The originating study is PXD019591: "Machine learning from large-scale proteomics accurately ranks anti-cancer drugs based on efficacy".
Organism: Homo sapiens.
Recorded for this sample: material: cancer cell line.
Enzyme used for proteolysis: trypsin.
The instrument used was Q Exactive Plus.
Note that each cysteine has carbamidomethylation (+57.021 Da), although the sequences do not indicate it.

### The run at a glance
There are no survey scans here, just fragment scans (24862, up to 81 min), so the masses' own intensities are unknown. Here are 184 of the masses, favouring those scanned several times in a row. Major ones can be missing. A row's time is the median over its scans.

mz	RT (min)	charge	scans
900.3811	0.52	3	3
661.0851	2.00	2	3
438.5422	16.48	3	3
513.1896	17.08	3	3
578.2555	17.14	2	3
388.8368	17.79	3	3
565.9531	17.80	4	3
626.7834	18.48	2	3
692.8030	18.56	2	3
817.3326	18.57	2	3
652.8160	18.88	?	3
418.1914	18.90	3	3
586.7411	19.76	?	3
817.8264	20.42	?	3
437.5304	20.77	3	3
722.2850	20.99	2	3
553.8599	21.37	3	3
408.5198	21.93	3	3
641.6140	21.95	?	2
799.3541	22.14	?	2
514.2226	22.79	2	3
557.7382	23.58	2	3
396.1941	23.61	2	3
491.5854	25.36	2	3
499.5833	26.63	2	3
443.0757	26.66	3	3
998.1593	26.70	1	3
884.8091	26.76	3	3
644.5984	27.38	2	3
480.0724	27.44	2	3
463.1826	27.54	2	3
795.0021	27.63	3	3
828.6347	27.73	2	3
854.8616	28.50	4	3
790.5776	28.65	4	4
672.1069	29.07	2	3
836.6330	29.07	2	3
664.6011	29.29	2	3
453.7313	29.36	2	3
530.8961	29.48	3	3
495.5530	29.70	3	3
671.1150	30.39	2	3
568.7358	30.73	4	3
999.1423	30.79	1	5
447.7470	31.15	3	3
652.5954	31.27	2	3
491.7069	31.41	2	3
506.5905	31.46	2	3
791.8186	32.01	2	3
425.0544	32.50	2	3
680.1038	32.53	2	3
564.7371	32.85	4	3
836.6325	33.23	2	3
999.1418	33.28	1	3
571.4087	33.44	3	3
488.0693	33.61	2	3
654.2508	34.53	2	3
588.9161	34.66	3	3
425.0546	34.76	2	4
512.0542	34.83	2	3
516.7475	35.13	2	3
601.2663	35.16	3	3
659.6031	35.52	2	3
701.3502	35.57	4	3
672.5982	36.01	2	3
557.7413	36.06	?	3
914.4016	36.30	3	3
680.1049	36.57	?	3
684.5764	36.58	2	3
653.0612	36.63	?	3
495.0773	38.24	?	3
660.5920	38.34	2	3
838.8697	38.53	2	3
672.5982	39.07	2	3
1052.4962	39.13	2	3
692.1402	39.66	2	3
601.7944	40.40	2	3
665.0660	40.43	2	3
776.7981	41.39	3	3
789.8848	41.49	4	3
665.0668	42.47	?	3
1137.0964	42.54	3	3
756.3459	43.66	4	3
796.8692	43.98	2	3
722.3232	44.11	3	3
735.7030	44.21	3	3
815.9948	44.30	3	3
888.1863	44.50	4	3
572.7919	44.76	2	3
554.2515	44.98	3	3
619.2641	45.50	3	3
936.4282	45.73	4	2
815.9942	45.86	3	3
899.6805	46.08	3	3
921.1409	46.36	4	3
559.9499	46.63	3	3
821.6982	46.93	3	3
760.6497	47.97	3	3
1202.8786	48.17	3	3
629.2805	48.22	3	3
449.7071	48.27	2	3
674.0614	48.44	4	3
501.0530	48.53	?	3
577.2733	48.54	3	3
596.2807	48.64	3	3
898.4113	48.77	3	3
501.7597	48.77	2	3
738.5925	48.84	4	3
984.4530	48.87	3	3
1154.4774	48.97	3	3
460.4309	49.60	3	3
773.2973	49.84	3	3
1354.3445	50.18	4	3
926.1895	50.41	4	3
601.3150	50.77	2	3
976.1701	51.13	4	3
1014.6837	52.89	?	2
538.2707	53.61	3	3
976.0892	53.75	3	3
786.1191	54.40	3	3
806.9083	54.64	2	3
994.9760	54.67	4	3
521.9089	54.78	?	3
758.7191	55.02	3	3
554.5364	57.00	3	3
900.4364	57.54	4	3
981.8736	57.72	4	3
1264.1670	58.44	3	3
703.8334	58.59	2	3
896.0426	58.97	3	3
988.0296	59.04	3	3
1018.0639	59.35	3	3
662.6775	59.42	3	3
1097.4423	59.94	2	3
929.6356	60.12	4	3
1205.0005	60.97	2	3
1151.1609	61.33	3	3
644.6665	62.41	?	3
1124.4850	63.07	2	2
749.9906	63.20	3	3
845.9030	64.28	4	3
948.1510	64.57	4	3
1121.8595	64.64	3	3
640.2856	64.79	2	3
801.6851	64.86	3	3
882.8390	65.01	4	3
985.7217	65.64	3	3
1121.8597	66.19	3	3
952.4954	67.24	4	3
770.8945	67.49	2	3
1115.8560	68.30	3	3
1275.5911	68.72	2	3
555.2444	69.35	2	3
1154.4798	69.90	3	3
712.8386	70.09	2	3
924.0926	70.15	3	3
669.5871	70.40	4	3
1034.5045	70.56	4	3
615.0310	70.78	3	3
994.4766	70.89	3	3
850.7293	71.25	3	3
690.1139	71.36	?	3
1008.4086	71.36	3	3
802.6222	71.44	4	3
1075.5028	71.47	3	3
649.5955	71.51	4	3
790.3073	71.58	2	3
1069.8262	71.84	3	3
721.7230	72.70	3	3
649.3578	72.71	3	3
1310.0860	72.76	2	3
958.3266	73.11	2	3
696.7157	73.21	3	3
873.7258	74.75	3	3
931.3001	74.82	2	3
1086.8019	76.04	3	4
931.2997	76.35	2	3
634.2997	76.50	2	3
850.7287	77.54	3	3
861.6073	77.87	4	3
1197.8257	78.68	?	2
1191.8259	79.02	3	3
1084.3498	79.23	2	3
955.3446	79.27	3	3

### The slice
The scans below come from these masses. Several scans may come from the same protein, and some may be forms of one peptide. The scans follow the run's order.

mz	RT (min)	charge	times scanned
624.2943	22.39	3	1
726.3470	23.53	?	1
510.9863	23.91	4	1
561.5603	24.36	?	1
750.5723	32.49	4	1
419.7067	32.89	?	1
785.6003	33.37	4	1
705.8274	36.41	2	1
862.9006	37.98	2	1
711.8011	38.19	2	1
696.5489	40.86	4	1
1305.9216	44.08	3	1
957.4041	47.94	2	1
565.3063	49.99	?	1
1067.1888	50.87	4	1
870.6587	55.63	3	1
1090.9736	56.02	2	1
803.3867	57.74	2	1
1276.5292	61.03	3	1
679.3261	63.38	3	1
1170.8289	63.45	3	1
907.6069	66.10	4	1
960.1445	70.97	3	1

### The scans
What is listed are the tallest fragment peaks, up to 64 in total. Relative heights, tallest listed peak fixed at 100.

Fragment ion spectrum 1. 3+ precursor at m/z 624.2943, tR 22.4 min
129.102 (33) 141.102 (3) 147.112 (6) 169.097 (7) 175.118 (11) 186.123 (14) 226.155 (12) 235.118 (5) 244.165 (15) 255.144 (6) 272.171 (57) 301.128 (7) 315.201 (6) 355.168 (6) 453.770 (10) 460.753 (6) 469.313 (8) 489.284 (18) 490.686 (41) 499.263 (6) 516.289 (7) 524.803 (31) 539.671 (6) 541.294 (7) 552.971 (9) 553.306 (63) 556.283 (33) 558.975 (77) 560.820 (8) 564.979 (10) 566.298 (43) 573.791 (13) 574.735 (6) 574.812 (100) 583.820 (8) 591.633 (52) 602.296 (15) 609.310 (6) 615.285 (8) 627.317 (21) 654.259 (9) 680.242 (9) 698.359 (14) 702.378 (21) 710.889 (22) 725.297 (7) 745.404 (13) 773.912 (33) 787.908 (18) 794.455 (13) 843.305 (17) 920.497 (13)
ID: KGS(ph)GKRPAAAAAAGSAS(ph)PR
Confidence: probable
Could also be: KGS(ph)GKRPAAAAAAGS(ph)ASPR (outside chance)
Positional isomers that this scan does not fully resolve.
Protein: ATPase WRNIP1 (WRNIP1, Q96S55)
Peak identities for the first candidate: 169.097 (b(2)-NH3); 175.118 (y(1)); 186.123 (b(2)); 255.144 (b(3)-H3PO4); 272.171 (y(2)); 453.770 (b(10)-H3PO4 2+); 489.284 (b(11)-H3PO4 2+); 499.263 (y(5)-H3PO4); 524.803 (b(12)-H3PO4 2+); 556.283 (y(6)-H3PO4); 573.791 (b(12) 2+); 591.633 (precursor-H3PO4 3+); 609.310 (b(13) 2+); 627.317 (y(7)-H3PO4); 654.259 (y(6)); 698.359 (y(8)-H3PO4); 710.889 (y(16)-H3PO4 2+); 725.297 (y(7))

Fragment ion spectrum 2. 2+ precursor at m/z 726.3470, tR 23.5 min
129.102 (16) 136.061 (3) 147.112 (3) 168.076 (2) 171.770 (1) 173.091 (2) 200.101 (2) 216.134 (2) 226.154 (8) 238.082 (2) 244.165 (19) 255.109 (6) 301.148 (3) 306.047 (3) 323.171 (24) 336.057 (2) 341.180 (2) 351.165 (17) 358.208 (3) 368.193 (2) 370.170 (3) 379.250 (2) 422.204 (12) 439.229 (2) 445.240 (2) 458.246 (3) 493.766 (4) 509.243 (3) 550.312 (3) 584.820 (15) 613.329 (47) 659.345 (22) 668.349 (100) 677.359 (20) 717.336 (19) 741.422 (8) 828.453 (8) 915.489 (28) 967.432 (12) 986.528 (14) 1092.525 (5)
ID: QGS(ph)LASSKPASNPK
Confidence: secure
Could also be: nothing close
Protein: A-kinase anchor protein 11 (AKAP11, Q9UKA4)
Peak identities: 129.102 (y(1)-H2O); 147.112 (y(1)); 168.076 (b(2)-H2O); 216.134 (internal SK); 226.154 (y(2)-H2O); 244.165 (y(2)); 255.109 (b(3)-H3PO4); 336.057 (b(3)-NH3); 341.180 (y(3)-NH3); 358.208 (y(3)); 368.193 (b(4)-H3PO4); 370.170 (internal PASN); 439.229 (b(5)-H3PO4); 445.240 (y(4)); 458.246 (y(9) 2+); 493.766 (y(10) 2+); 550.312 (y(11) 2+); 584.820 (y(12)-H3PO4 2+); 613.329 (y(6)); 677.359 (precursor-H3PO4 2+); 717.336 (precursor-H2O 2+); 741.422 (y(7)); 828.453 (y(8)); 915.489 (y(9)); 986.528 (y(10))

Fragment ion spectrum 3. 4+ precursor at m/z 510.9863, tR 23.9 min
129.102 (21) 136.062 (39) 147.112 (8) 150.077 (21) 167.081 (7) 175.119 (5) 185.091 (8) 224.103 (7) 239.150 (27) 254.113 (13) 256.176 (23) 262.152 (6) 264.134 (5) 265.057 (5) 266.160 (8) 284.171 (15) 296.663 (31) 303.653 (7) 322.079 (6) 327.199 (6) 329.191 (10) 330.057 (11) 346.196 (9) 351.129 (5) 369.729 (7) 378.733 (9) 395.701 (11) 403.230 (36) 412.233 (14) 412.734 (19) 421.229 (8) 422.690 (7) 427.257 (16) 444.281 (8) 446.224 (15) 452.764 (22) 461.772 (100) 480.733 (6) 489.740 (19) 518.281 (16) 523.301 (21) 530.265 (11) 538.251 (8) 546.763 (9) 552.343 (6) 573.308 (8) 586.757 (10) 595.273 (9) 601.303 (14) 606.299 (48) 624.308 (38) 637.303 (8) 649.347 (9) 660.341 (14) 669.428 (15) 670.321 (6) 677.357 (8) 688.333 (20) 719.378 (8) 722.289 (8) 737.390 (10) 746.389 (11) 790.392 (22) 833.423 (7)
ID: VRPS(ph)SDLNNSTGQSPHHK
Confidence: uncertain
Could also be: VRPSS(ph)DLNNSTGQSPHHK (uncertain)
Positional isomers that this scan does not fully resolve.
Protein: MAP/microtubule affinity-regulating kinase 3 (MARK3, P27448)
Peak identities for the first candidate: 129.102 (y(1)-H2O); 147.112 (y(1)); 239.150 (b(2)-NH3); 256.176 (b(2)); 264.134 (y(7) 3+); 266.160 (y(2)-H2O); 284.171 (y(2)); 395.701 (y(7) 2+); 421.229 (y(3)); 446.224 (y(8) 2+); 480.733 (y(9)-H2O 2+); 489.740 (y(9) 2+); 518.281 (y(4)); 538.251 (y(10)-NH3 2+); 546.763 (y(10) 2+); 595.273 (y(11)-NH3 2+); 624.308 (b(6)-H3PO4); 722.289 (b(6)); 737.390 (b(7)-H3PO4); 790.392 (y(7))

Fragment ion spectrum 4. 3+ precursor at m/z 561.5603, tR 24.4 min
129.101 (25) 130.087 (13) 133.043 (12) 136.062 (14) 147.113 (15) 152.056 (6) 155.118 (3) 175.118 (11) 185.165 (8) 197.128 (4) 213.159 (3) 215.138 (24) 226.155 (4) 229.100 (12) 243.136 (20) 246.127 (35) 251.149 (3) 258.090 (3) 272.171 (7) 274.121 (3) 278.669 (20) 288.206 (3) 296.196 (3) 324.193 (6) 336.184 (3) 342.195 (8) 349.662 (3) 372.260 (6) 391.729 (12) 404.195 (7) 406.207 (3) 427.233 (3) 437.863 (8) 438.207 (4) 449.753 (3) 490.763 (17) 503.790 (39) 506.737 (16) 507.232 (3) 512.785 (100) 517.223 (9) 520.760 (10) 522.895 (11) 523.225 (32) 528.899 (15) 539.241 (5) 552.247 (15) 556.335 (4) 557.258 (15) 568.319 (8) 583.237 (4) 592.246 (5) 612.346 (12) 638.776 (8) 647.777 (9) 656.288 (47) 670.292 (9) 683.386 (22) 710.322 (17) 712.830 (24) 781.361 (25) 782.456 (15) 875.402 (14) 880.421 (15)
ID: CLS(ph)ETHGEREPCK
Confidence: secure
Could also be: nothing close
Protein: E3 SUMO-protein ligase CBX4 (CBX4, O00257)
Peak identities: 129.101 (y(1)-H2O); 130.087 (y(1)-NH3); 133.043 (a(1)); 147.113 (y(1)); 246.127 (a(2)); 274.121 (b(2)); 404.195 (y(3)); 438.207 (y(7) 2+); 506.737 (y(8) 2+); 528.899 (precursor-H3PO4 3+); 557.258 (y(9) 2+); 656.288 (y(11)-H3PO4 2+); 712.830 (y(12)-H3PO4 2+); 875.402 (y(7))

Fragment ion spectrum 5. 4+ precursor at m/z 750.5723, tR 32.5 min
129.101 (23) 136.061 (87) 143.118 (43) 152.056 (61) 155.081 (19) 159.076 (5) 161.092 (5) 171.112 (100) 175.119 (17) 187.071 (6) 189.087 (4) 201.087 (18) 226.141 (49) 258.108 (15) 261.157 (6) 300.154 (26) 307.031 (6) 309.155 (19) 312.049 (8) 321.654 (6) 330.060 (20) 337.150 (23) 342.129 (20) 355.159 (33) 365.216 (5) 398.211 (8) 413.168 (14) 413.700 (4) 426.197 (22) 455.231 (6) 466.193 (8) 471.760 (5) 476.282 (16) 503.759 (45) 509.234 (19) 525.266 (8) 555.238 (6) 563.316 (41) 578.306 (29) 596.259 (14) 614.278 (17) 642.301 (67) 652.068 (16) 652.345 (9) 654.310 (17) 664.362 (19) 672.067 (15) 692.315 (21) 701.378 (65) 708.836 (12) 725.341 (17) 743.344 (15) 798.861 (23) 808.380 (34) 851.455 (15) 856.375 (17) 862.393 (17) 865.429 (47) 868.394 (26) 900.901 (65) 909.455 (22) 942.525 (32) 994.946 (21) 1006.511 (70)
ID: VAEPGAEATSSTGEES(ph)GSEHPPAVPM(ox)HNK
Confidence: probable
Could also be: VAEPGAEATSSTGEESGS(ph)EHPPAVPM(ox)HNK (outside chance)
Positional isomers that this scan does not fully resolve.
Protein: Ribosomal RNA processing protein 1 homolog B (RRP1B, Q14684)
Peak identities for the first candidate: 129.101 (y(1)-H2O); 143.118 (a(2)); 171.112 (b(2)); 258.108 (internal GAE); 261.157 (y(2)); 300.154 (b(3)); 321.654 (y(5) 2+); 355.159 (internal AEPG); 365.216 (internal PPAV); 398.211 (y(3)); 426.197 (internal PGAEA); 455.231 (y(8) 2+); 471.760 (y(9)-CH4SO 2+); 503.759 (y(9) 2+); 525.266 (b(6)); 578.306 (y(5)-CH4SO); 642.301 (y(5)); 654.310 (b(7)); 708.836 (y(13) 2+); 725.341 (b(8)); 743.344 (y(14)-H3PO4 2+); 808.380 (b(9)-H2O); 900.901 (y(17)-H3PO4 2+); 909.455 (y(8)); 994.946 (y(19)-H3PO4 2+); 1006.511 (y(9))

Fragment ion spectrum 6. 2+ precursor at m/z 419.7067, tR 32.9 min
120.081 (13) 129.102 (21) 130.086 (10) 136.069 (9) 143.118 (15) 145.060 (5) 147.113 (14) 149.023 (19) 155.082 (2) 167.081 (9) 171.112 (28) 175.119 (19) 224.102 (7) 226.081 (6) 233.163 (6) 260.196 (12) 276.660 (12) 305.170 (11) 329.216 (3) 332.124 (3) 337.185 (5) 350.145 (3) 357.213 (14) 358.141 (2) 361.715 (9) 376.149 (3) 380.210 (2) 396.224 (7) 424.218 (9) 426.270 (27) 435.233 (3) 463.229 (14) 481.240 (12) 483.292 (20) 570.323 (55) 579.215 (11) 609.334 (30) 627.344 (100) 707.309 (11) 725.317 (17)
ID: LGSGPS(ph)IK
Confidence: probable
Could also be: nothing close
Protein: Securin (PTTG1, O95997) (or a close relative)
Peak identities: 129.102 (y(1)-H2O); 130.086 (y(1)-NH3); 143.118 (a(2)); 145.060 (internal GS); 147.113 (y(1)); 155.082 (internal GP); 171.112 (b(2)); 260.196 (y(2)); 329.216 (y(3)-H3PO4); 426.270 (y(4)-H3PO4); 481.240 (b(6)-H3PO4); 483.292 (y(5)-H3PO4); 570.323 (y(6)-H3PO4); 579.215 (b(6)); 627.344 (y(7)-H3PO4); 707.309 (y(7)-H2O); 725.317 (y(7))

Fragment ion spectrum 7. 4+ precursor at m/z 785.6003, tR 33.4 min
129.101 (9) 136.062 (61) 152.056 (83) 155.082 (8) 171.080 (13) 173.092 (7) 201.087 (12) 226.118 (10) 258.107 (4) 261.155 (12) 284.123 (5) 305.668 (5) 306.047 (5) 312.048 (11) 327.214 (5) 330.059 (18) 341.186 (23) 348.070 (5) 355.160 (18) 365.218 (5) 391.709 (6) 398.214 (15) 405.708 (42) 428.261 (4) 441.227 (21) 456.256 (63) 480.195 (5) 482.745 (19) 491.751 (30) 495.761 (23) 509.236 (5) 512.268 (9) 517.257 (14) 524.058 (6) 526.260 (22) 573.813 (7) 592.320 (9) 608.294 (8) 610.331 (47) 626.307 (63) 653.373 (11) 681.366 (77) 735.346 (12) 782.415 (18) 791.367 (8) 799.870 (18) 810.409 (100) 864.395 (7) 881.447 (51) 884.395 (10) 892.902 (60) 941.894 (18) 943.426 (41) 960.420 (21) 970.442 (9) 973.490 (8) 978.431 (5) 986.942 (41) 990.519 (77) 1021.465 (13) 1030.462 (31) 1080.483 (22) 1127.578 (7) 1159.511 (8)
ID: RVAEPGAEATSSTGEES(ph)GSEHPPAVPMHNK
Confidence: uncertain
Could also be: RVAEPGAEATSSTGEESGS(ph)EHPPAVPMHNK (uncertain)
Positional isomers that this scan does not fully resolve.
Protein: Ribosomal RNA processing protein 1 homolog B (RRP1B, Q14684)
Peak identities for the first candidate: 129.101 (y(1)-H2O); 155.082 (internal PG); 173.092 (internal AT); 201.087 (internal AE); 226.118 (internal PGA); 258.107 (internal GAE); 261.155 (y(2)); 284.123 (internal EPG); 305.668 (b(6) 2+); 327.214 (b(3)); 341.186 (b(7) 2+); 355.160 (internal AEPG); 365.218 (internal PPAV); 398.214 (y(3)); 405.708 (b(8) 2+); 428.261 (a(4)); 441.227 (b(9) 2+); 456.256 (b(4)); 482.745 (b(10)-H2O 2+); 491.751 (b(10) 2+); 495.761 (y(9) 2+); 526.260 (b(11)-H2O 2+); 592.320 (b(6)-H2O); 610.331 (b(6)); 626.307 (y(5)); 653.373 (a(7)); 681.366 (b(7)); 735.346 (y(14)-H3PO4 2+); 782.415 (a(8)); 799.870 (y(15)-H3PO4 2+); 810.409 (b(8)); 864.395 (y(16)-H3PO4 2+); 881.447 (b(9)); 892.902 (y(17)-H3PO4 2+); 941.894 (y(17) 2+); 943.426 (y(18)-H3PO4 2+); 960.420 (b(28) 3+); 973.490 (y(9)-NH3); 986.942 (y(19)-H3PO4 2+); 990.519 (y(9)); 1030.462 (y(20)-H3PO4 2+); 1127.578 (y(10))

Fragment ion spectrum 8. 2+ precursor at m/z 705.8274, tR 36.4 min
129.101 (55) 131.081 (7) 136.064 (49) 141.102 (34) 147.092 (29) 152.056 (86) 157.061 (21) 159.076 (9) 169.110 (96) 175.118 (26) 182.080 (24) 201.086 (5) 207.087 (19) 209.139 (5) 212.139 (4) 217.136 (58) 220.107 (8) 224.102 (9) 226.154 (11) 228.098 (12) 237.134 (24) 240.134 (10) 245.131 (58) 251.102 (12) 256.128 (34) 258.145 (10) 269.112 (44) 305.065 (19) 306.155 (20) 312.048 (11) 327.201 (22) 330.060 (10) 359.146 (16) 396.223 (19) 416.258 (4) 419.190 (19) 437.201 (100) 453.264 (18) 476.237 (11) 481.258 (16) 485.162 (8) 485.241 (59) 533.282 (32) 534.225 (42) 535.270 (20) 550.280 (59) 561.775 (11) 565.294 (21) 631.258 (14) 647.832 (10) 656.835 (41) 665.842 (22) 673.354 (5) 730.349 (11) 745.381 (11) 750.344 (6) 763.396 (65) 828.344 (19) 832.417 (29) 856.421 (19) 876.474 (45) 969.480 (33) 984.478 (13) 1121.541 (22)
ID: IMVHS(ph)PTKPASY
Confidence: secure
Could also be: nothing close
Protein: Deubiquitinase MYSM1 (MYSM1, Q5VVJ2)
Peak identities: 131.081 (internal AS-CO); 159.076 (internal AS); 182.080 (y(1)); 209.139 (internal VH-CO); 217.136 (a(2)); 226.154 (internal KP); 237.134 (internal VH); 245.131 (b(2)); 251.102 (y(2)-H2O); 256.128 (internal PAS); 269.112 (y(2)); 305.065 (internal HS(ph)); 327.201 (internal PTK); 419.190 (y(4)-H2O); 437.201 (y(4)); 453.264 (a(4)); 481.258 (b(4)); 485.241 (y(9)-H3PO4 2+); 534.225 (y(9) 2+); 550.280 (b(5)-H3PO4); 565.294 (y(5)); 656.835 (precursor-H3PO4 2+); 745.381 (y(7)-H2O); 763.396 (y(7)); 828.344 (b(7)-H2O); 832.417 (y(8)-H3PO4); 876.474 (b(8)-H3PO4); 969.480 (y(9)-H3PO4)

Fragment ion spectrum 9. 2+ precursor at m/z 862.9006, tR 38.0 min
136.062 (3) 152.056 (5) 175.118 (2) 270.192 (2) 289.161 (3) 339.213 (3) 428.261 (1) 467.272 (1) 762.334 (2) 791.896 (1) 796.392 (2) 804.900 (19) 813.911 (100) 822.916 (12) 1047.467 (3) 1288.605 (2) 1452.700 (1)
ID: RLS(ph)QIGVENTEENR
Confidence: secure
Could also be: nothing close
Protein: Fructose-bisphosphate aldolase C (ALDOC, P09972)
Peak identities: 175.118 (y(1)); 270.192 (b(2)); 289.161 (y(2)); 339.213 (b(3)-H3PO4); 467.272 (b(4)-H3PO4); 762.334 (y(6)); 813.911 (precursor-H3PO4 2+); 1047.467 (y(9)); 1288.605 (y(11)); 1452.700 (b(13)-H3PO4)

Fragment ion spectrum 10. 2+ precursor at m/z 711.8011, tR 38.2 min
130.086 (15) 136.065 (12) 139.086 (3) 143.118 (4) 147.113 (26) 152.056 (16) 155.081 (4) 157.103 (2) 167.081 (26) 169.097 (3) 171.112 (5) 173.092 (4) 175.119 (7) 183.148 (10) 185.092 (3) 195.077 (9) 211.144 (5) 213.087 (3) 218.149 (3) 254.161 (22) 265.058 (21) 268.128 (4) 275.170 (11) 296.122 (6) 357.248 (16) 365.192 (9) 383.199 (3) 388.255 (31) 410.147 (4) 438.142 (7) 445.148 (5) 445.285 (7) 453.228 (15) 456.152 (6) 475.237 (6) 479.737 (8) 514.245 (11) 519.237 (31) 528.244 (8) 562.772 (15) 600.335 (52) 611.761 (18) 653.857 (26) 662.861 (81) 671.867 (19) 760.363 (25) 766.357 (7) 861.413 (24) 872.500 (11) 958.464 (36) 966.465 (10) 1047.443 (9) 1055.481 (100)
ID: EAPS(ph)PTCPDLGAK
Confidence: secure
Could also be: nothing close
Protein: E3 SUMO-protein ligase CBX4 (CBX4, O00257)
Peak identities: 130.086 (y(1)-NH3); 147.113 (y(1)); 173.092 (a(2)); 218.149 (y(2)); 275.170 (y(3)); 388.255 (y(4)); 479.737 (y(9) 2+); 514.245 (y(10)-H3PO4 2+); 562.772 (y(11)-H3PO4 2+); 600.335 (y(6)); 611.761 (y(11) 2+); 760.363 (y(7)); 861.413 (y(8)); 958.464 (y(9))

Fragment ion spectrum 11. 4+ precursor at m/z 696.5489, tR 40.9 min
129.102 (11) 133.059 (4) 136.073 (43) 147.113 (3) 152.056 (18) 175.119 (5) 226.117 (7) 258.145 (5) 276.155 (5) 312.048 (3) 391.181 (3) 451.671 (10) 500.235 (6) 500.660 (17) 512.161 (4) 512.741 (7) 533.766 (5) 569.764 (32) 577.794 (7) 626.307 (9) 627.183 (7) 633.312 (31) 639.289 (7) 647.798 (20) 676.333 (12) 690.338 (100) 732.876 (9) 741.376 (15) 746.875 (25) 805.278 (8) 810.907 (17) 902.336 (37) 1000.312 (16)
ID: AGIPQHHPPMAQNLQYPDDS(ph)DDEK
Confidence: probable
Could also be: nothing close
Protein: Nectin-1 (NECTIN1, Q15223)
Peak identities: 129.102 (y(1)-H2O); 136.073 (Imm-Y); 147.113 (y(1)); 226.117 (internal PQ); 258.145 (y(2)-H2O); 276.155 (y(2)); 391.181 (y(3)); 451.671 (y(8)-H3PO4 2+); 500.235 (internal PQHH); 500.660 (y(8) 2+); 533.766 (b(10) 2+); 633.312 (b(12) 2+); 639.289 (internal PPMAQN); 690.338 (b(13) 2+); 741.376 (b(7)); 746.875 (b(14) 2+); 805.278 (y(7)-H3PO4); 810.907 (b(15) 2+); 902.336 (y(8)-H3PO4); 1000.312 (y(8))

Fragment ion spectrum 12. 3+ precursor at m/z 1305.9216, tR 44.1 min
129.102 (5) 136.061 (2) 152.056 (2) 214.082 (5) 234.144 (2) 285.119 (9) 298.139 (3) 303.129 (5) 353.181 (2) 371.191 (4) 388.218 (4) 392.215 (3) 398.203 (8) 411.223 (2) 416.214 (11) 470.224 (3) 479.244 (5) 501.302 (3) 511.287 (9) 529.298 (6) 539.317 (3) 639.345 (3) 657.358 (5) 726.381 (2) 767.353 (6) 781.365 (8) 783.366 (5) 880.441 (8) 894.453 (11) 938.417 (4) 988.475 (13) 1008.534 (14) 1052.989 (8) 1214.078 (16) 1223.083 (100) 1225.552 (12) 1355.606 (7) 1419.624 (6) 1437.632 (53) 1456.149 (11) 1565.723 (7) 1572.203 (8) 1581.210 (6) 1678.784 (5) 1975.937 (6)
ID: SGSALLQS(ph)QSSTEDPKDEPAELKPDSEDLSSQSSASK
Confidence: outside chance
Could also be: SGSALLQSQS(ph)STEDPKDEPAELKPDSEDLSSQSSASK (outside chance); SGSALLQSQSS(ph)TEDPKDEPAELKPDSEDLSSQSSASK (outside chance); SGSALLQSQSST(ph)EDPKDEPAELKPDSEDLSSQSSASK (outside chance)
Positional isomers that this scan does not fully resolve.
Protein: E3 ubiquitin-protein ligase BRE1A (RNF20, Q5VTR2)
Peak identities for the first candidate: 129.102 (y(1)-H2O); 214.082 (b(3)-H2O); 234.144 (y(2)); 285.119 (b(4)-H2O); 298.139 (internal EPA); 303.129 (b(4)); 388.218 (a(5)); 392.215 (y(4)); 398.203 (b(5)-H2O); 411.223 (internal PAEL); 416.214 (b(5)); 470.224 (internal EDPK); 479.244 (y(5)); 501.302 (a(6)); 511.287 (b(6)-H2O); 529.298 (b(6)); 539.317 (internal PAELK); 639.345 (b(7)-H2O); 657.358 (b(7)); 726.381 (b(8)-H3PO4); 781.365 (y(8)); 783.366 (y(15) 2+); 894.453 (y(9)); 988.475 (y(19) 2+); 1052.989 (y(20) 2+); 1214.078 (y(23)-H2O 2+); 1223.083 (y(23) 2+); 1225.552 (y(12)); 1419.624 (y(14)-H2O); 1437.632 (y(14)); 1565.723 (y(15)); 1581.210 (y(30)-H3PO4 2+); 1975.937 (y(19))

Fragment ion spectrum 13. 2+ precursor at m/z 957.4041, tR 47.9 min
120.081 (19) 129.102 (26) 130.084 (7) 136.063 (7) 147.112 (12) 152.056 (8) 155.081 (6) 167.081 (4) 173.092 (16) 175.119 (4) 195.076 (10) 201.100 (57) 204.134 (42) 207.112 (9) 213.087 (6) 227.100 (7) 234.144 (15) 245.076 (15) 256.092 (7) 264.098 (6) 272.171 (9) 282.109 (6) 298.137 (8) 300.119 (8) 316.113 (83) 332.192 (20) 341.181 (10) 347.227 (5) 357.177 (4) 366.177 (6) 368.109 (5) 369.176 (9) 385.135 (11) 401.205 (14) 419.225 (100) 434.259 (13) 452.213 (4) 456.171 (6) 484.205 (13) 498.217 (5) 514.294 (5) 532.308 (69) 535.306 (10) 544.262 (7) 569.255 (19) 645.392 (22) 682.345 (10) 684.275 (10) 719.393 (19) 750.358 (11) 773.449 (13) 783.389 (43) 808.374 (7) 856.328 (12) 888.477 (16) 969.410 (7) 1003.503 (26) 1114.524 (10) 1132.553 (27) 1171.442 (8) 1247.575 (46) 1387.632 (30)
ID: AEDIS(ph)ADEDDQILSQGK
Confidence: secure
Could also be: nothing close
Protein: Ribosomal RNA processing protein 1 homolog B (RRP1B, Q14684)
Peak identities: 129.102 (y(1)-H2O); 130.084 (y(1)-NH3); 147.112 (y(1)); 173.092 (a(2)); 204.134 (y(2)); 245.076 (internal ED); 316.113 (b(3)); 332.192 (y(3)); 357.177 (internal DQI); 419.225 (y(4)); 498.217 (b(5)-H3PO4); 514.294 (y(5)-H2O); 532.308 (y(5)); 569.255 (b(6)-H3PO4); 645.392 (y(6)); 773.449 (y(7)); 808.374 (y(15)-H3PO4 2+); 888.477 (y(8)); 1003.503 (y(9)); 1132.553 (y(10)); 1171.442 (b(11)-H3PO4); 1247.575 (y(11)); 1387.632 (y(13)-H3PO4)

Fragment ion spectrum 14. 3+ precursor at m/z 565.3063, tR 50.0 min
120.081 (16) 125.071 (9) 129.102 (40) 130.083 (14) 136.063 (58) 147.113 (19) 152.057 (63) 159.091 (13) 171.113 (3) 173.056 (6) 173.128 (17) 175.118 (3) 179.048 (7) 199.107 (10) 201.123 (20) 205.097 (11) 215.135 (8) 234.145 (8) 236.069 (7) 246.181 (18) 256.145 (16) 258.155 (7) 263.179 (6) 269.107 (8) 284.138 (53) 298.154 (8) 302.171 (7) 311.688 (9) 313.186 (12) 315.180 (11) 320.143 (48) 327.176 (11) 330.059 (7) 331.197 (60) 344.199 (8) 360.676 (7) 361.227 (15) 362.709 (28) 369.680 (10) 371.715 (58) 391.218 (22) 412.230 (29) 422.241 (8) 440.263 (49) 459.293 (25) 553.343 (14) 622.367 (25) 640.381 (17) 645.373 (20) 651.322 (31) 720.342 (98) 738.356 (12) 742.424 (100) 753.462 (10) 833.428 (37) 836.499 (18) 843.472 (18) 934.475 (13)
ID: RTS(ph)IISLTPWKPSK
Confidence: probable
Could also be: RT(ph)SIISLTPWKPSK (outside chance)
Positional isomers that this scan does not fully resolve.
Protein: Protein EVI2B (EVI2B, P34910)
Peak identities for the first candidate: 129.102 (y(1)-H2O); 147.113 (y(1)); 159.091 (Imm-W); 171.113 (internal TP-CO); 173.128 (internal IS-CO); 199.107 (internal TP); 201.123 (internal IS); 234.145 (y(2)); 256.145 (internal PW-CO); 258.155 (b(2)); 284.138 (internal PW); 302.171 (internal SLT); 313.186 (y(3)-H2O); 315.180 (internal WK); 327.176 (b(3)-H3PO4); 331.197 (y(3)); 360.676 (b(6)-H2O 2+); 362.709 (y(6)-H2O 2+); 369.680 (b(6) 2+); 371.715 (y(6) 2+); 422.241 (y(7) 2+); 440.263 (b(4)-H3PO4); 459.293 (y(4)); 553.343 (b(5)-H3PO4); 640.381 (b(6)-H3PO4); 645.373 (y(5)); 651.322 (b(5)); 720.342 (b(6)-H2O); 738.356 (b(6)); 742.424 (y(6)); 753.462 (b(7)-H3PO4); 833.428 (b(7)-H2O); 843.472 (y(7)); 934.475 (b(8)-H2O)

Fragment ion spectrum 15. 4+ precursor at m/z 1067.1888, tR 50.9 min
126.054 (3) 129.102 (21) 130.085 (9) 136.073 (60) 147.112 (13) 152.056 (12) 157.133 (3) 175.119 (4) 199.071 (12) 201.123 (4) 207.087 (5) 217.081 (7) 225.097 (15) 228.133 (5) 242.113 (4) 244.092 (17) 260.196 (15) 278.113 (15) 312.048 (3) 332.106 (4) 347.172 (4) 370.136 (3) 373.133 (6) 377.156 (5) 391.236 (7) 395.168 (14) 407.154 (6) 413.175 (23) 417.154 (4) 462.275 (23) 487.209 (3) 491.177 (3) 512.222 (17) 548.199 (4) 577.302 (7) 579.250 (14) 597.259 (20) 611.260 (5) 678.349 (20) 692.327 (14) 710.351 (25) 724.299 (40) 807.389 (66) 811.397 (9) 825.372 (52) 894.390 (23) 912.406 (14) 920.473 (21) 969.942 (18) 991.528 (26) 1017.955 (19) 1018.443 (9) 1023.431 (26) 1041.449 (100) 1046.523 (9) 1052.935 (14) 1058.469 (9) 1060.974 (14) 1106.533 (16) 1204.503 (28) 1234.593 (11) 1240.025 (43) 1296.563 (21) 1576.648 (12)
ID: HSTSPSLDSEYNEELNEDDS(ph)QSDEKDQDAIETDAMIK
Confidence: uncertain
Could also be: HSTSPSLDSEYNEELNEDDSQS(ph)DEKDQDAIETDAMIK (uncertain)
Positional isomers that this scan does not fully resolve.
Protein: Replication factor C subunit 1 (RFC1, P35251)
Peak identities for the first candidate: 129.102 (y(1)-H2O); 130.085 (y(1)-NH3); 136.073 (Imm-Y); 147.112 (y(1)); 199.071 (internal SE-H2O); 201.123 (internal SL); 207.087 (b(2)-H2O); 217.081 (internal SE); 225.097 (b(2)); 228.133 (internal LN); 244.092 (internal NE); 260.196 (y(2)); 278.113 (internal YN); 332.106 (internal DSE); 373.133 (internal NEE); 391.236 (y(3)); 395.168 (b(4)-H2O); 407.154 (internal EYN); 413.175 (b(4)); 462.275 (y(4)); 512.222 (b(10)-H2O 2+); 577.302 (y(5)); 579.250 (b(6)-H2O); 597.259 (b(6)); 678.349 (y(6)); 692.327 (b(7)-H2O); 710.351 (b(7)); 724.299 (b(13) 2+); 807.389 (y(7)); 825.372 (b(8)); 894.390 (b(9)-H2O); 912.406 (b(9)); 920.473 (y(8)); 991.528 (y(9)); 1023.431 (b(10)-H2O); 1041.449 (b(10)); 1060.974 (y(19)-H3PO4 2+); 1106.533 (y(10)); 1204.503 (b(11)); 1234.593 (y(11)); 1240.025 (y(22)-H3PO4 2+); 1296.563 (y(23)-H3PO4 2+); 1576.648 (b(14))

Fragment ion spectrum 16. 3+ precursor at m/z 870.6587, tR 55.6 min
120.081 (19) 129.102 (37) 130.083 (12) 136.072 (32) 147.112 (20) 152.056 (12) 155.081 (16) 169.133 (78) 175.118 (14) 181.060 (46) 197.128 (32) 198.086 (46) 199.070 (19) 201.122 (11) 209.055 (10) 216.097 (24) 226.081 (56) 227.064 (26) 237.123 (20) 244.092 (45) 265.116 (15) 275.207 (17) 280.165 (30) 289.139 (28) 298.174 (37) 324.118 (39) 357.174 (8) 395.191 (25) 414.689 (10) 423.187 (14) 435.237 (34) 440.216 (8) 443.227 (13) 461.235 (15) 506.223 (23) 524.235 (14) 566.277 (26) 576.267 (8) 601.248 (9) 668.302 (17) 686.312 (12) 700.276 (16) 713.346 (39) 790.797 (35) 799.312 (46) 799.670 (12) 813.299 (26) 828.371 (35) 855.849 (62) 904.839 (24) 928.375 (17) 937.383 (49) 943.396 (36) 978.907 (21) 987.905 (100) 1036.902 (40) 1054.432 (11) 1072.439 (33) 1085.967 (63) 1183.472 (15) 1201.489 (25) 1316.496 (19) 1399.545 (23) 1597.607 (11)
ID: QDPVTYIS(ph)ET(ph)DEEDDFMCKK
Confidence: secure
Could also be: nothing close
Protein: Replication factor C subunit 1 (RFC1, P35251)
Peak identities: 120.081 (Imm-F); 129.102 (y(1)-H2O); 147.112 (y(1)); 169.133 (internal PV-CO); 197.128 (internal PV); 201.122 (internal VT); 216.097 (a(2)); 226.081 (b(2)-H2O); 227.064 (b(2)-NH3); 237.123 (internal TY-CO); 244.092 (b(2)); 265.116 (internal TY); 275.207 (y(2)); 280.165 (internal PVT-H2O); 298.174 (internal PVT); 324.118 (b(3)-NH3); 357.174 (y(5) 2+); 414.689 (y(6) 2+); 423.187 (b(4)-NH3); 435.237 (y(3)); 440.216 (b(4)); 461.235 (internal PVTY); 524.235 (b(5)-NH3); 566.277 (y(4)); 601.248 (y(9) 2+); 686.312 (b(6)-H2O); 700.276 (y(11)-H3PO4 2+); 713.346 (y(5)); 828.371 (y(6)); 904.839 (y(14)-H3PO4 2+); 943.396 (y(7)); 1036.902 (y(16)-H3PO4 2+); 1054.432 (y(8)-H2O); 1072.439 (y(8)); 1183.472 (y(9)-H2O); 1201.489 (y(9)); 1399.545 (y(11)-H3PO4)

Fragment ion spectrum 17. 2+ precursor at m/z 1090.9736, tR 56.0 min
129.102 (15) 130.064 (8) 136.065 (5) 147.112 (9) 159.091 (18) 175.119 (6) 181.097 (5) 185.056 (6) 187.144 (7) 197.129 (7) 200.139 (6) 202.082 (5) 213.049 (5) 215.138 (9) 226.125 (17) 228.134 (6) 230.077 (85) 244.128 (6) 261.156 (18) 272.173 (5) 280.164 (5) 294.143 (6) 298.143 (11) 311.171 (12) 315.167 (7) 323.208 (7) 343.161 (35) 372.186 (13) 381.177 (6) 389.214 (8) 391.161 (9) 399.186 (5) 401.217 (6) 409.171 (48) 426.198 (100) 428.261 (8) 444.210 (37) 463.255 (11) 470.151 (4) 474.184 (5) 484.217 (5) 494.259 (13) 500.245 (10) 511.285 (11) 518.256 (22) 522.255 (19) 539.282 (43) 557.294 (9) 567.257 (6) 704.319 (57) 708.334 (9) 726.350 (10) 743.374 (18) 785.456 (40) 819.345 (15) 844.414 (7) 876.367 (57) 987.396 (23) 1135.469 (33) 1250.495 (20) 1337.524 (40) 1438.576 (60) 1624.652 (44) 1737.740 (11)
ID: DNLTLWTSDMQGDGEEQNK
Confidence: secure
Could also be: nothing close
Protein: 14-3-3 protein epsilon (YWHAE, P62258)
Peak identities: 129.102 (y(1)-H2O); 147.112 (y(1)); 159.091 (Imm-W); 187.144 (internal LT-CO); 197.129 (internal LT-H2O); 200.139 (internal NL-CO); 202.082 (a(2)); 213.049 (b(2)-NH3); 215.138 (internal LT); 228.134 (internal NL); 230.077 (b(2)); 244.128 (y(2)-NH3); 261.156 (y(2)); 315.167 (a(3)); 343.161 (b(3)); 372.186 (y(3)-NH3); 389.214 (y(3)); 401.217 (internal TLW); 426.198 (b(4)-H2O); 444.210 (b(4)); 500.245 (y(4)-H2O); 518.256 (y(4)); 539.282 (b(5)-H2O); 557.294 (b(5)); 704.319 (y(6)); 726.350 (b(6)-NH3); 743.374 (b(6)); 819.345 (y(7)); 844.414 (b(7)); 876.367 (y(8)); 987.396 (y(9)-NH3); 1135.469 (y(10)); 1250.495 (y(11)); 1337.524 (y(12)); 1438.576 (y(13)); 1624.652 (y(14)); 1737.740 (y(15))

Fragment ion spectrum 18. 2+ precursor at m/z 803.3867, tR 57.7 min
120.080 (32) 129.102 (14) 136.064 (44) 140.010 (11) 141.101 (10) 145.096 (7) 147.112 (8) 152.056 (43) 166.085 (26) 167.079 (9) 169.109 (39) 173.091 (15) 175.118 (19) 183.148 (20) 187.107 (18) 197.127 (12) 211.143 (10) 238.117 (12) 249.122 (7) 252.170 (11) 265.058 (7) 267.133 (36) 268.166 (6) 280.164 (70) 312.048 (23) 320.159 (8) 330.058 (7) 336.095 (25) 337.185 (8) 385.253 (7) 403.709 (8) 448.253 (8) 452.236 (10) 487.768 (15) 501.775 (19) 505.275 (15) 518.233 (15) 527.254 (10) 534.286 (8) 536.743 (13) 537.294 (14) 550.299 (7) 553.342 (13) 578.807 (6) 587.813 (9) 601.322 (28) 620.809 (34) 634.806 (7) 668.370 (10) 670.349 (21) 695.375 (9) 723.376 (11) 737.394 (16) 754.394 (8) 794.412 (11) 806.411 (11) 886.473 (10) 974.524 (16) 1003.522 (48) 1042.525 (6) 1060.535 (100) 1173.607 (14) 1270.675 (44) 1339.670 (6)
ID: APS(ph)PLGPTRDPVATF
Confidence: secure
Could also be: nothing close
Protein: Fanconi anemia core complex-associated protein 100 (FAAP100, Q0VG06)
Peak identities: 120.080 (Imm-F); 141.101 (a(2)); 145.096 (internal AT-CO); 166.085 (y(1)); 173.091 (internal AT); 183.148 (internal PL-CO); 197.127 (internal PV); 211.143 (internal PL); 238.117 (b(3)-H3PO4); 249.122 (y(2)-H2O); 265.058 (internal PS(ph)); 267.133 (y(2)); 268.166 (internal PLG); 320.159 (y(3)-H2O); 336.095 (b(3)); 448.253 (b(5)-H3PO4); 505.275 (b(6)-H3PO4); 534.286 (y(5)); 536.743 (b(10) 2+); 578.807 (y(11)-NH3 2+); 634.806 (b(12) 2+); 670.349 (y(13)-H3PO4 2+); 754.394 (precursor-H3PO4 2+); 1003.522 (y(9)); 1042.525 (y(10)-H2O); 1060.535 (y(10)); 1173.607 (y(11)); 1270.675 (y(12))

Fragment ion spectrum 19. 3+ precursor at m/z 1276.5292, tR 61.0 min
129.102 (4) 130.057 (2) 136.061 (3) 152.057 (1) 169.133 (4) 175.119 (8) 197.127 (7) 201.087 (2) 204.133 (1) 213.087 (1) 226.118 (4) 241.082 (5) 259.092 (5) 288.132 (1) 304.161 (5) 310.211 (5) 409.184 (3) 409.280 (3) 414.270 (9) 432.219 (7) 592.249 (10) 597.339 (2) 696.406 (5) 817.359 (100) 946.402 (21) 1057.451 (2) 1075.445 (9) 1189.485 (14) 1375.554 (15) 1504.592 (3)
ID: WTPVIVSNS(ph)VVSEEEEEEAEEGENEEPQCQER
Confidence: outside chance
Could also be: WTPVIVSNSVVS(ph)EEEEEEAEEGENEEPQCQER (outside chance); WTPVIVS(ph)NSVVSEEEEEEAEEGENEEPQCQER (outside chance)
Positional isomers that this scan does not fully resolve.
Protein: Histone acetyltransferase KAT6A (KAT6A, Q92794)
Peak identities for the first candidate: 169.133 (internal PV-CO); 175.119 (y(1)); 197.127 (internal PV); 201.087 (internal EA); 226.118 (internal PQ); 241.082 (internal EE-H2O); 259.092 (internal EE); 288.132 (b(2)); 304.161 (y(2)); 310.211 (internal PVI); 409.184 (y(6) 2+); 409.280 (internal PVIV); 432.219 (y(3)); 592.249 (y(4)); 597.339 (b(5)); 696.406 (b(6)); 817.359 (y(6)); 946.402 (y(7)); 1075.445 (y(8)); 1189.485 (y(9)); 1375.554 (y(11)); 1504.592 (y(12))

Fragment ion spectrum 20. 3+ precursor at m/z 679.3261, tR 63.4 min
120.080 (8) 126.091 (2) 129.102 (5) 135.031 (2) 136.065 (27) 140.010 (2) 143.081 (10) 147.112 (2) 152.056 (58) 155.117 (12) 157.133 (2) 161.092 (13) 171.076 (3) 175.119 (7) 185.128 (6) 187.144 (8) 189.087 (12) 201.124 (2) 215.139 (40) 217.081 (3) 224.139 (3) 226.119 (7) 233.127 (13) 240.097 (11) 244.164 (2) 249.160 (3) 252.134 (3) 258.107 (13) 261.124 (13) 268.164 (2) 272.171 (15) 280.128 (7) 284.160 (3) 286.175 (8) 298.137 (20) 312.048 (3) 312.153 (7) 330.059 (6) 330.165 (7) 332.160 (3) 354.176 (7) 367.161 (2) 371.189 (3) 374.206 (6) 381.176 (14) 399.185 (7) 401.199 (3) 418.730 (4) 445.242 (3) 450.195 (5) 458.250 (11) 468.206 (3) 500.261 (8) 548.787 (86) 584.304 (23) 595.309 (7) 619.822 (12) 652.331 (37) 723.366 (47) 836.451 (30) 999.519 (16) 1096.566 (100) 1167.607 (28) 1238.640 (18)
ID: TSS(ph)LDTLAAPYLAGHWPR
Confidence: favoured
Could also be: TSSLDT(ph)LAAPYLAGHWPR (outside chance); TS(ph)SLDTLAAPYLAGHWPR (outside chance)
Positional isomers that this scan does not fully resolve.
Protein: Protein FAM117B (FAM117B, Q6P1L5)
Peak identities for the first candidate: 143.081 (internal AA); 157.133 (internal LA-CO); 161.092 (a(2)); 171.076 (b(2)-H2O); 175.119 (y(1)); 185.128 (internal LA); 187.144 (internal TL-CO); 189.087 (b(2)); 215.139 (internal TL); 217.081 (internal DT); 233.127 (internal PY-CO); 258.107 (b(3)-H3PO4); 261.124 (internal PY); 268.164 (internal TLA-H2O); 272.171 (y(2)); 286.175 (internal TLA); 312.153 (internal LDT-H2O); 330.165 (internal LDT); 332.160 (internal APY); 371.189 (b(4)-H3PO4); 374.206 (internal PYL); 401.199 (internal DTLA); 418.730 (y(7) 2+); 445.242 (internal APYL); 458.250 (y(3)); 500.261 (y(8) 2+); 548.787 (y(9) 2+); 584.304 (y(10) 2+); 595.309 (y(4)); 619.822 (y(11) 2+); 652.331 (y(5)); 723.366 (y(6)); 836.451 (y(7)); 999.519 (y(8)); 1096.566 (y(9)); 1167.607 (y(10)); 1238.640 (y(11))

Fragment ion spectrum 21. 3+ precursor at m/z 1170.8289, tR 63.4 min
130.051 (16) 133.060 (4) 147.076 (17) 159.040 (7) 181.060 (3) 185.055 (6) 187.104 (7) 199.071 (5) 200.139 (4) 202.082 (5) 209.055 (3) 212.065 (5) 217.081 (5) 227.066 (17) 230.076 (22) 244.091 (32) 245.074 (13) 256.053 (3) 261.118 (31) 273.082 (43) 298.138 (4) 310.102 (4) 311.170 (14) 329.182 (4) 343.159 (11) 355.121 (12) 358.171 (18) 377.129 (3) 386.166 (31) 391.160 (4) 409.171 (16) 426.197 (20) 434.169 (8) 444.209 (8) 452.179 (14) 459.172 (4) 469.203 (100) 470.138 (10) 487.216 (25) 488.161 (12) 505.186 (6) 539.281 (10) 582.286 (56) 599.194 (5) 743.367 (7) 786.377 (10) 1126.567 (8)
ID: (carb)-DNLTLWTSDM(ox)QGDGEEQNKEALQDVEDENQ
Confidence: uncertain
Could also be: nothing close
Protein: 14-3-3 protein epsilon (YWHAE, P62258), if the peptide is right
Peak identities: 130.051 (y(1)-NH3); 147.076 (y(1)); 159.040 (b(1)); 217.081 (internal ED-CO); 227.066 (internal ED-H2O); 230.076 (internal GDG); 244.091 (y(2)-NH3); 245.074 (internal ED); 256.053 (b(2)-NH3); 261.118 (y(2)); 273.082 (b(2)); 311.170 (internal NLT-H2O); 329.182 (internal NLT); 343.159 (internal QDV); 358.171 (a(3)); 386.166 (b(3)); 459.172 (internal DVED); 469.203 (b(4)-H2O); 487.216 (b(4)); 488.161 (y(4)-NH3); 505.186 (y(4)); 582.286 (b(5)-H2O); 786.377 (b(6))

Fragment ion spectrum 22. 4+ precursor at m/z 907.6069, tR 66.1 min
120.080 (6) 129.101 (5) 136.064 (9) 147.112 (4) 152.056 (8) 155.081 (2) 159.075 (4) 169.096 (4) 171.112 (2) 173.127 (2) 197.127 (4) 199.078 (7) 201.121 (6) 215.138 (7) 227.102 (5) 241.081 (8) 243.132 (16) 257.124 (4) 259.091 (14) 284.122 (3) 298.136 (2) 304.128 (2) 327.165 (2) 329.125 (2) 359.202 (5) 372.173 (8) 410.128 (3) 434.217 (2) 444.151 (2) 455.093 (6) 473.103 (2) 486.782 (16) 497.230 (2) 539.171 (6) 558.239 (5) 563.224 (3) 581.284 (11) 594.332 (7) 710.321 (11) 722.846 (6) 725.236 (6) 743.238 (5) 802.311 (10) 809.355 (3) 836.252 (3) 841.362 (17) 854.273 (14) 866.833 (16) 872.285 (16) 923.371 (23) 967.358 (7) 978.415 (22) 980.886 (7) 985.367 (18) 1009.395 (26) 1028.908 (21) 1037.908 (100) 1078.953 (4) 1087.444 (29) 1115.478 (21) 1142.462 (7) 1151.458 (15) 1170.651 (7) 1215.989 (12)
ID: EDNS(ph)EGEEILEEVGGDLEEEDDHHMEFCRV
Confidence: secure
Could also be: nothing close
Protein: Chromodomain-helicase-DNA-binding protein 4 (CHD4, Q14839)
Peak identities: 120.080 (Imm-F); 215.138 (internal EI-CO); 241.081 (internal EE-H2O); 243.132 (internal EI); 259.091 (internal EE); 372.173 (internal EEI); 434.217 (y(3)); 558.239 (y(8) 2+); 581.284 (y(4)); 710.321 (y(5)); 743.238 (b(7)-H3PO4); 802.311 (y(12) 2+); 841.362 (y(6)); 866.833 (y(13) 2+); 872.285 (b(8)-H3PO4); 923.371 (y(14) 2+); 978.415 (y(7)); 980.886 (y(15) 2+); 985.367 (b(9)-H3PO4); 1009.395 (y(16) 2+); 1028.908 (y(17)-H2O 2+); 1037.908 (y(17) 2+); 1087.444 (y(18) 2+); 1115.478 (y(8))

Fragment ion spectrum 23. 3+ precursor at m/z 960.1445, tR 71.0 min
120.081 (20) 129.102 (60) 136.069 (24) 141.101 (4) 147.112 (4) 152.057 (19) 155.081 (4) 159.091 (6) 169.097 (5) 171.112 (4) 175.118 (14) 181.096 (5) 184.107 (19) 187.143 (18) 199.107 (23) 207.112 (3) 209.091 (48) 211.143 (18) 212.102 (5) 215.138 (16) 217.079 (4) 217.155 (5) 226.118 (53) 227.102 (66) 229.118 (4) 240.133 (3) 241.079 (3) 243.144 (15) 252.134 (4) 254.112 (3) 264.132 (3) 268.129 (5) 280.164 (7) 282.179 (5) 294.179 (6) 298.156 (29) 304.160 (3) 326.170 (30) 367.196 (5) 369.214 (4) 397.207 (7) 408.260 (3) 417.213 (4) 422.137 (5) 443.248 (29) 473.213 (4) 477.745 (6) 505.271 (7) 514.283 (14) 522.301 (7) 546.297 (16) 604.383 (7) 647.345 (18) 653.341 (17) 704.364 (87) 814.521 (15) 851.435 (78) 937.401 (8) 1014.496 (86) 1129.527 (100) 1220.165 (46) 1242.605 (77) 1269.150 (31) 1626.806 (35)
ID: NKPLS(ph)PIKLT(ph)PTSVLDYFGTGSVQR
Confidence: probable
Could also be: nothing close
Protein: Replication factor C subunit 1 (RFC1, P35251)
Peak identities: 120.081 (Imm-F); 171.112 (internal PT-CO); 175.118 (y(1)); 181.096 (internal PT-H2O); 199.107 (internal PT); 211.143 (internal PL); 226.118 (b(2)-NH3); 229.118 (internal LD); 243.144 (b(2)); 417.213 (y(8)-H2O 2+); 522.301 (b(5)-H3PO4); 546.297 (y(5)); 647.345 (y(6)); 704.364 (y(7)); 851.435 (y(8)); 1014.496 (y(9)); 1129.527 (y(10)); 1242.605 (y(11)); 1626.806 (y(15))

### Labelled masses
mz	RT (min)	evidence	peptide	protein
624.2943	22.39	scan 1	KGS(ph)GKRPAAAAAAGSAS(ph)PR (site uncertain)	WRNIP1
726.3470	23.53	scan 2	QGS(ph)LASSKPASNPK	AKAP11
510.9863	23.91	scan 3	VRPS(ph)SDLNNSTGQSPHHK (site uncertain)	MARK3
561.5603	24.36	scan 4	CLS(ph)ETHGEREPCK	CBX4
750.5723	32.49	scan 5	VAEPGAEATSSTGEES(ph)GSEHPPAVPM(ox)HNK (site uncertain)	RRP1B
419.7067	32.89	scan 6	LGSGPS(ph)IK	PTTG1 (or a close relative)
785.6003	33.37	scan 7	RVAEPGAEATSSTGEES(ph)GSEHPPAVPMHNK (site uncertain)	RRP1B
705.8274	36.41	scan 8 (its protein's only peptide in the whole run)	IMVHS(ph)PTKPASY	MYSM1 (rests on one peptide)
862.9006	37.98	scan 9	RLS(ph)QIGVENTEENR	ALDOC
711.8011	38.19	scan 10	EAPS(ph)PTCPDLGAK	CBX4
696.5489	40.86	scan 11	AGIPQHHPPMAQNLQYPDDS(ph)DDEK	NECTIN1
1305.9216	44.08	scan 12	SGSALLQS(ph)QSSTEDPKDEPAELKPDSEDLSSQSSASK (site uncertain)	RNF20
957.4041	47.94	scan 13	AEDIS(ph)ADEDDQILSQGK	RRP1B
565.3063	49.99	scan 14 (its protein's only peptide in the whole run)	RTS(ph)IISLTPWKPSK (site uncertain)	EVI2B (rests on one peptide)
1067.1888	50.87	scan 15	HSTSPSLDSEYNEELNEDDS(ph)QSDEKDQDAIETDAMIK (site uncertain)	RFC1
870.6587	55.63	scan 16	QDPVTYIS(ph)ET(ph)DEEDDFMCKK	RFC1
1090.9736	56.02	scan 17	DNLTLWTSDMQGDGEEQNK	YWHAE
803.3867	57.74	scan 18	APS(ph)PLGPTRDPVATF	FAAP100
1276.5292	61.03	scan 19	WTPVIVSNS(ph)VVSEEEEEEAEEGENEEPQCQER (site uncertain)	KAT6A
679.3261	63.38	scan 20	TSS(ph)LDTLAAPYLAGHWPR (site uncertain)	FAM117B
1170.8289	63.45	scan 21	(carb)-DNLTLWTSDM(ox)QGDGEEQNKEALQDVEDENQ (only a guess)	YWHAE, if the peptide is right
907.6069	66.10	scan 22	EDNS(ph)EGEEILEEVGGDLEEEDDHHMEFCRV	CHD4
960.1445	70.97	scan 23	NKPLS(ph)PIKLT(ph)PTSVLDYFGTGSVQR	RFC1

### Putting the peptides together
- Scans 4 and 10: 2 peptides of E3 SUMO-protein ligase CBX4 (CBX4, O00257). These scans cover residues 179-191 and 413-425 of its 560 residues.
- Scans 5, 7 and 13: 3 peptides of Ribosomal RNA processing protein 1 homolog B (RRP1B, Q14684). These scans cover residues 346-362 and 442-471 of its 758 residues.
- Scans 15, 16 and 23: 3 peptides of Replication factor C subunit 1 (RFC1, P35251). These scans cover residues 101-120, 152-176 and 1085-1121 of its 1148 residues.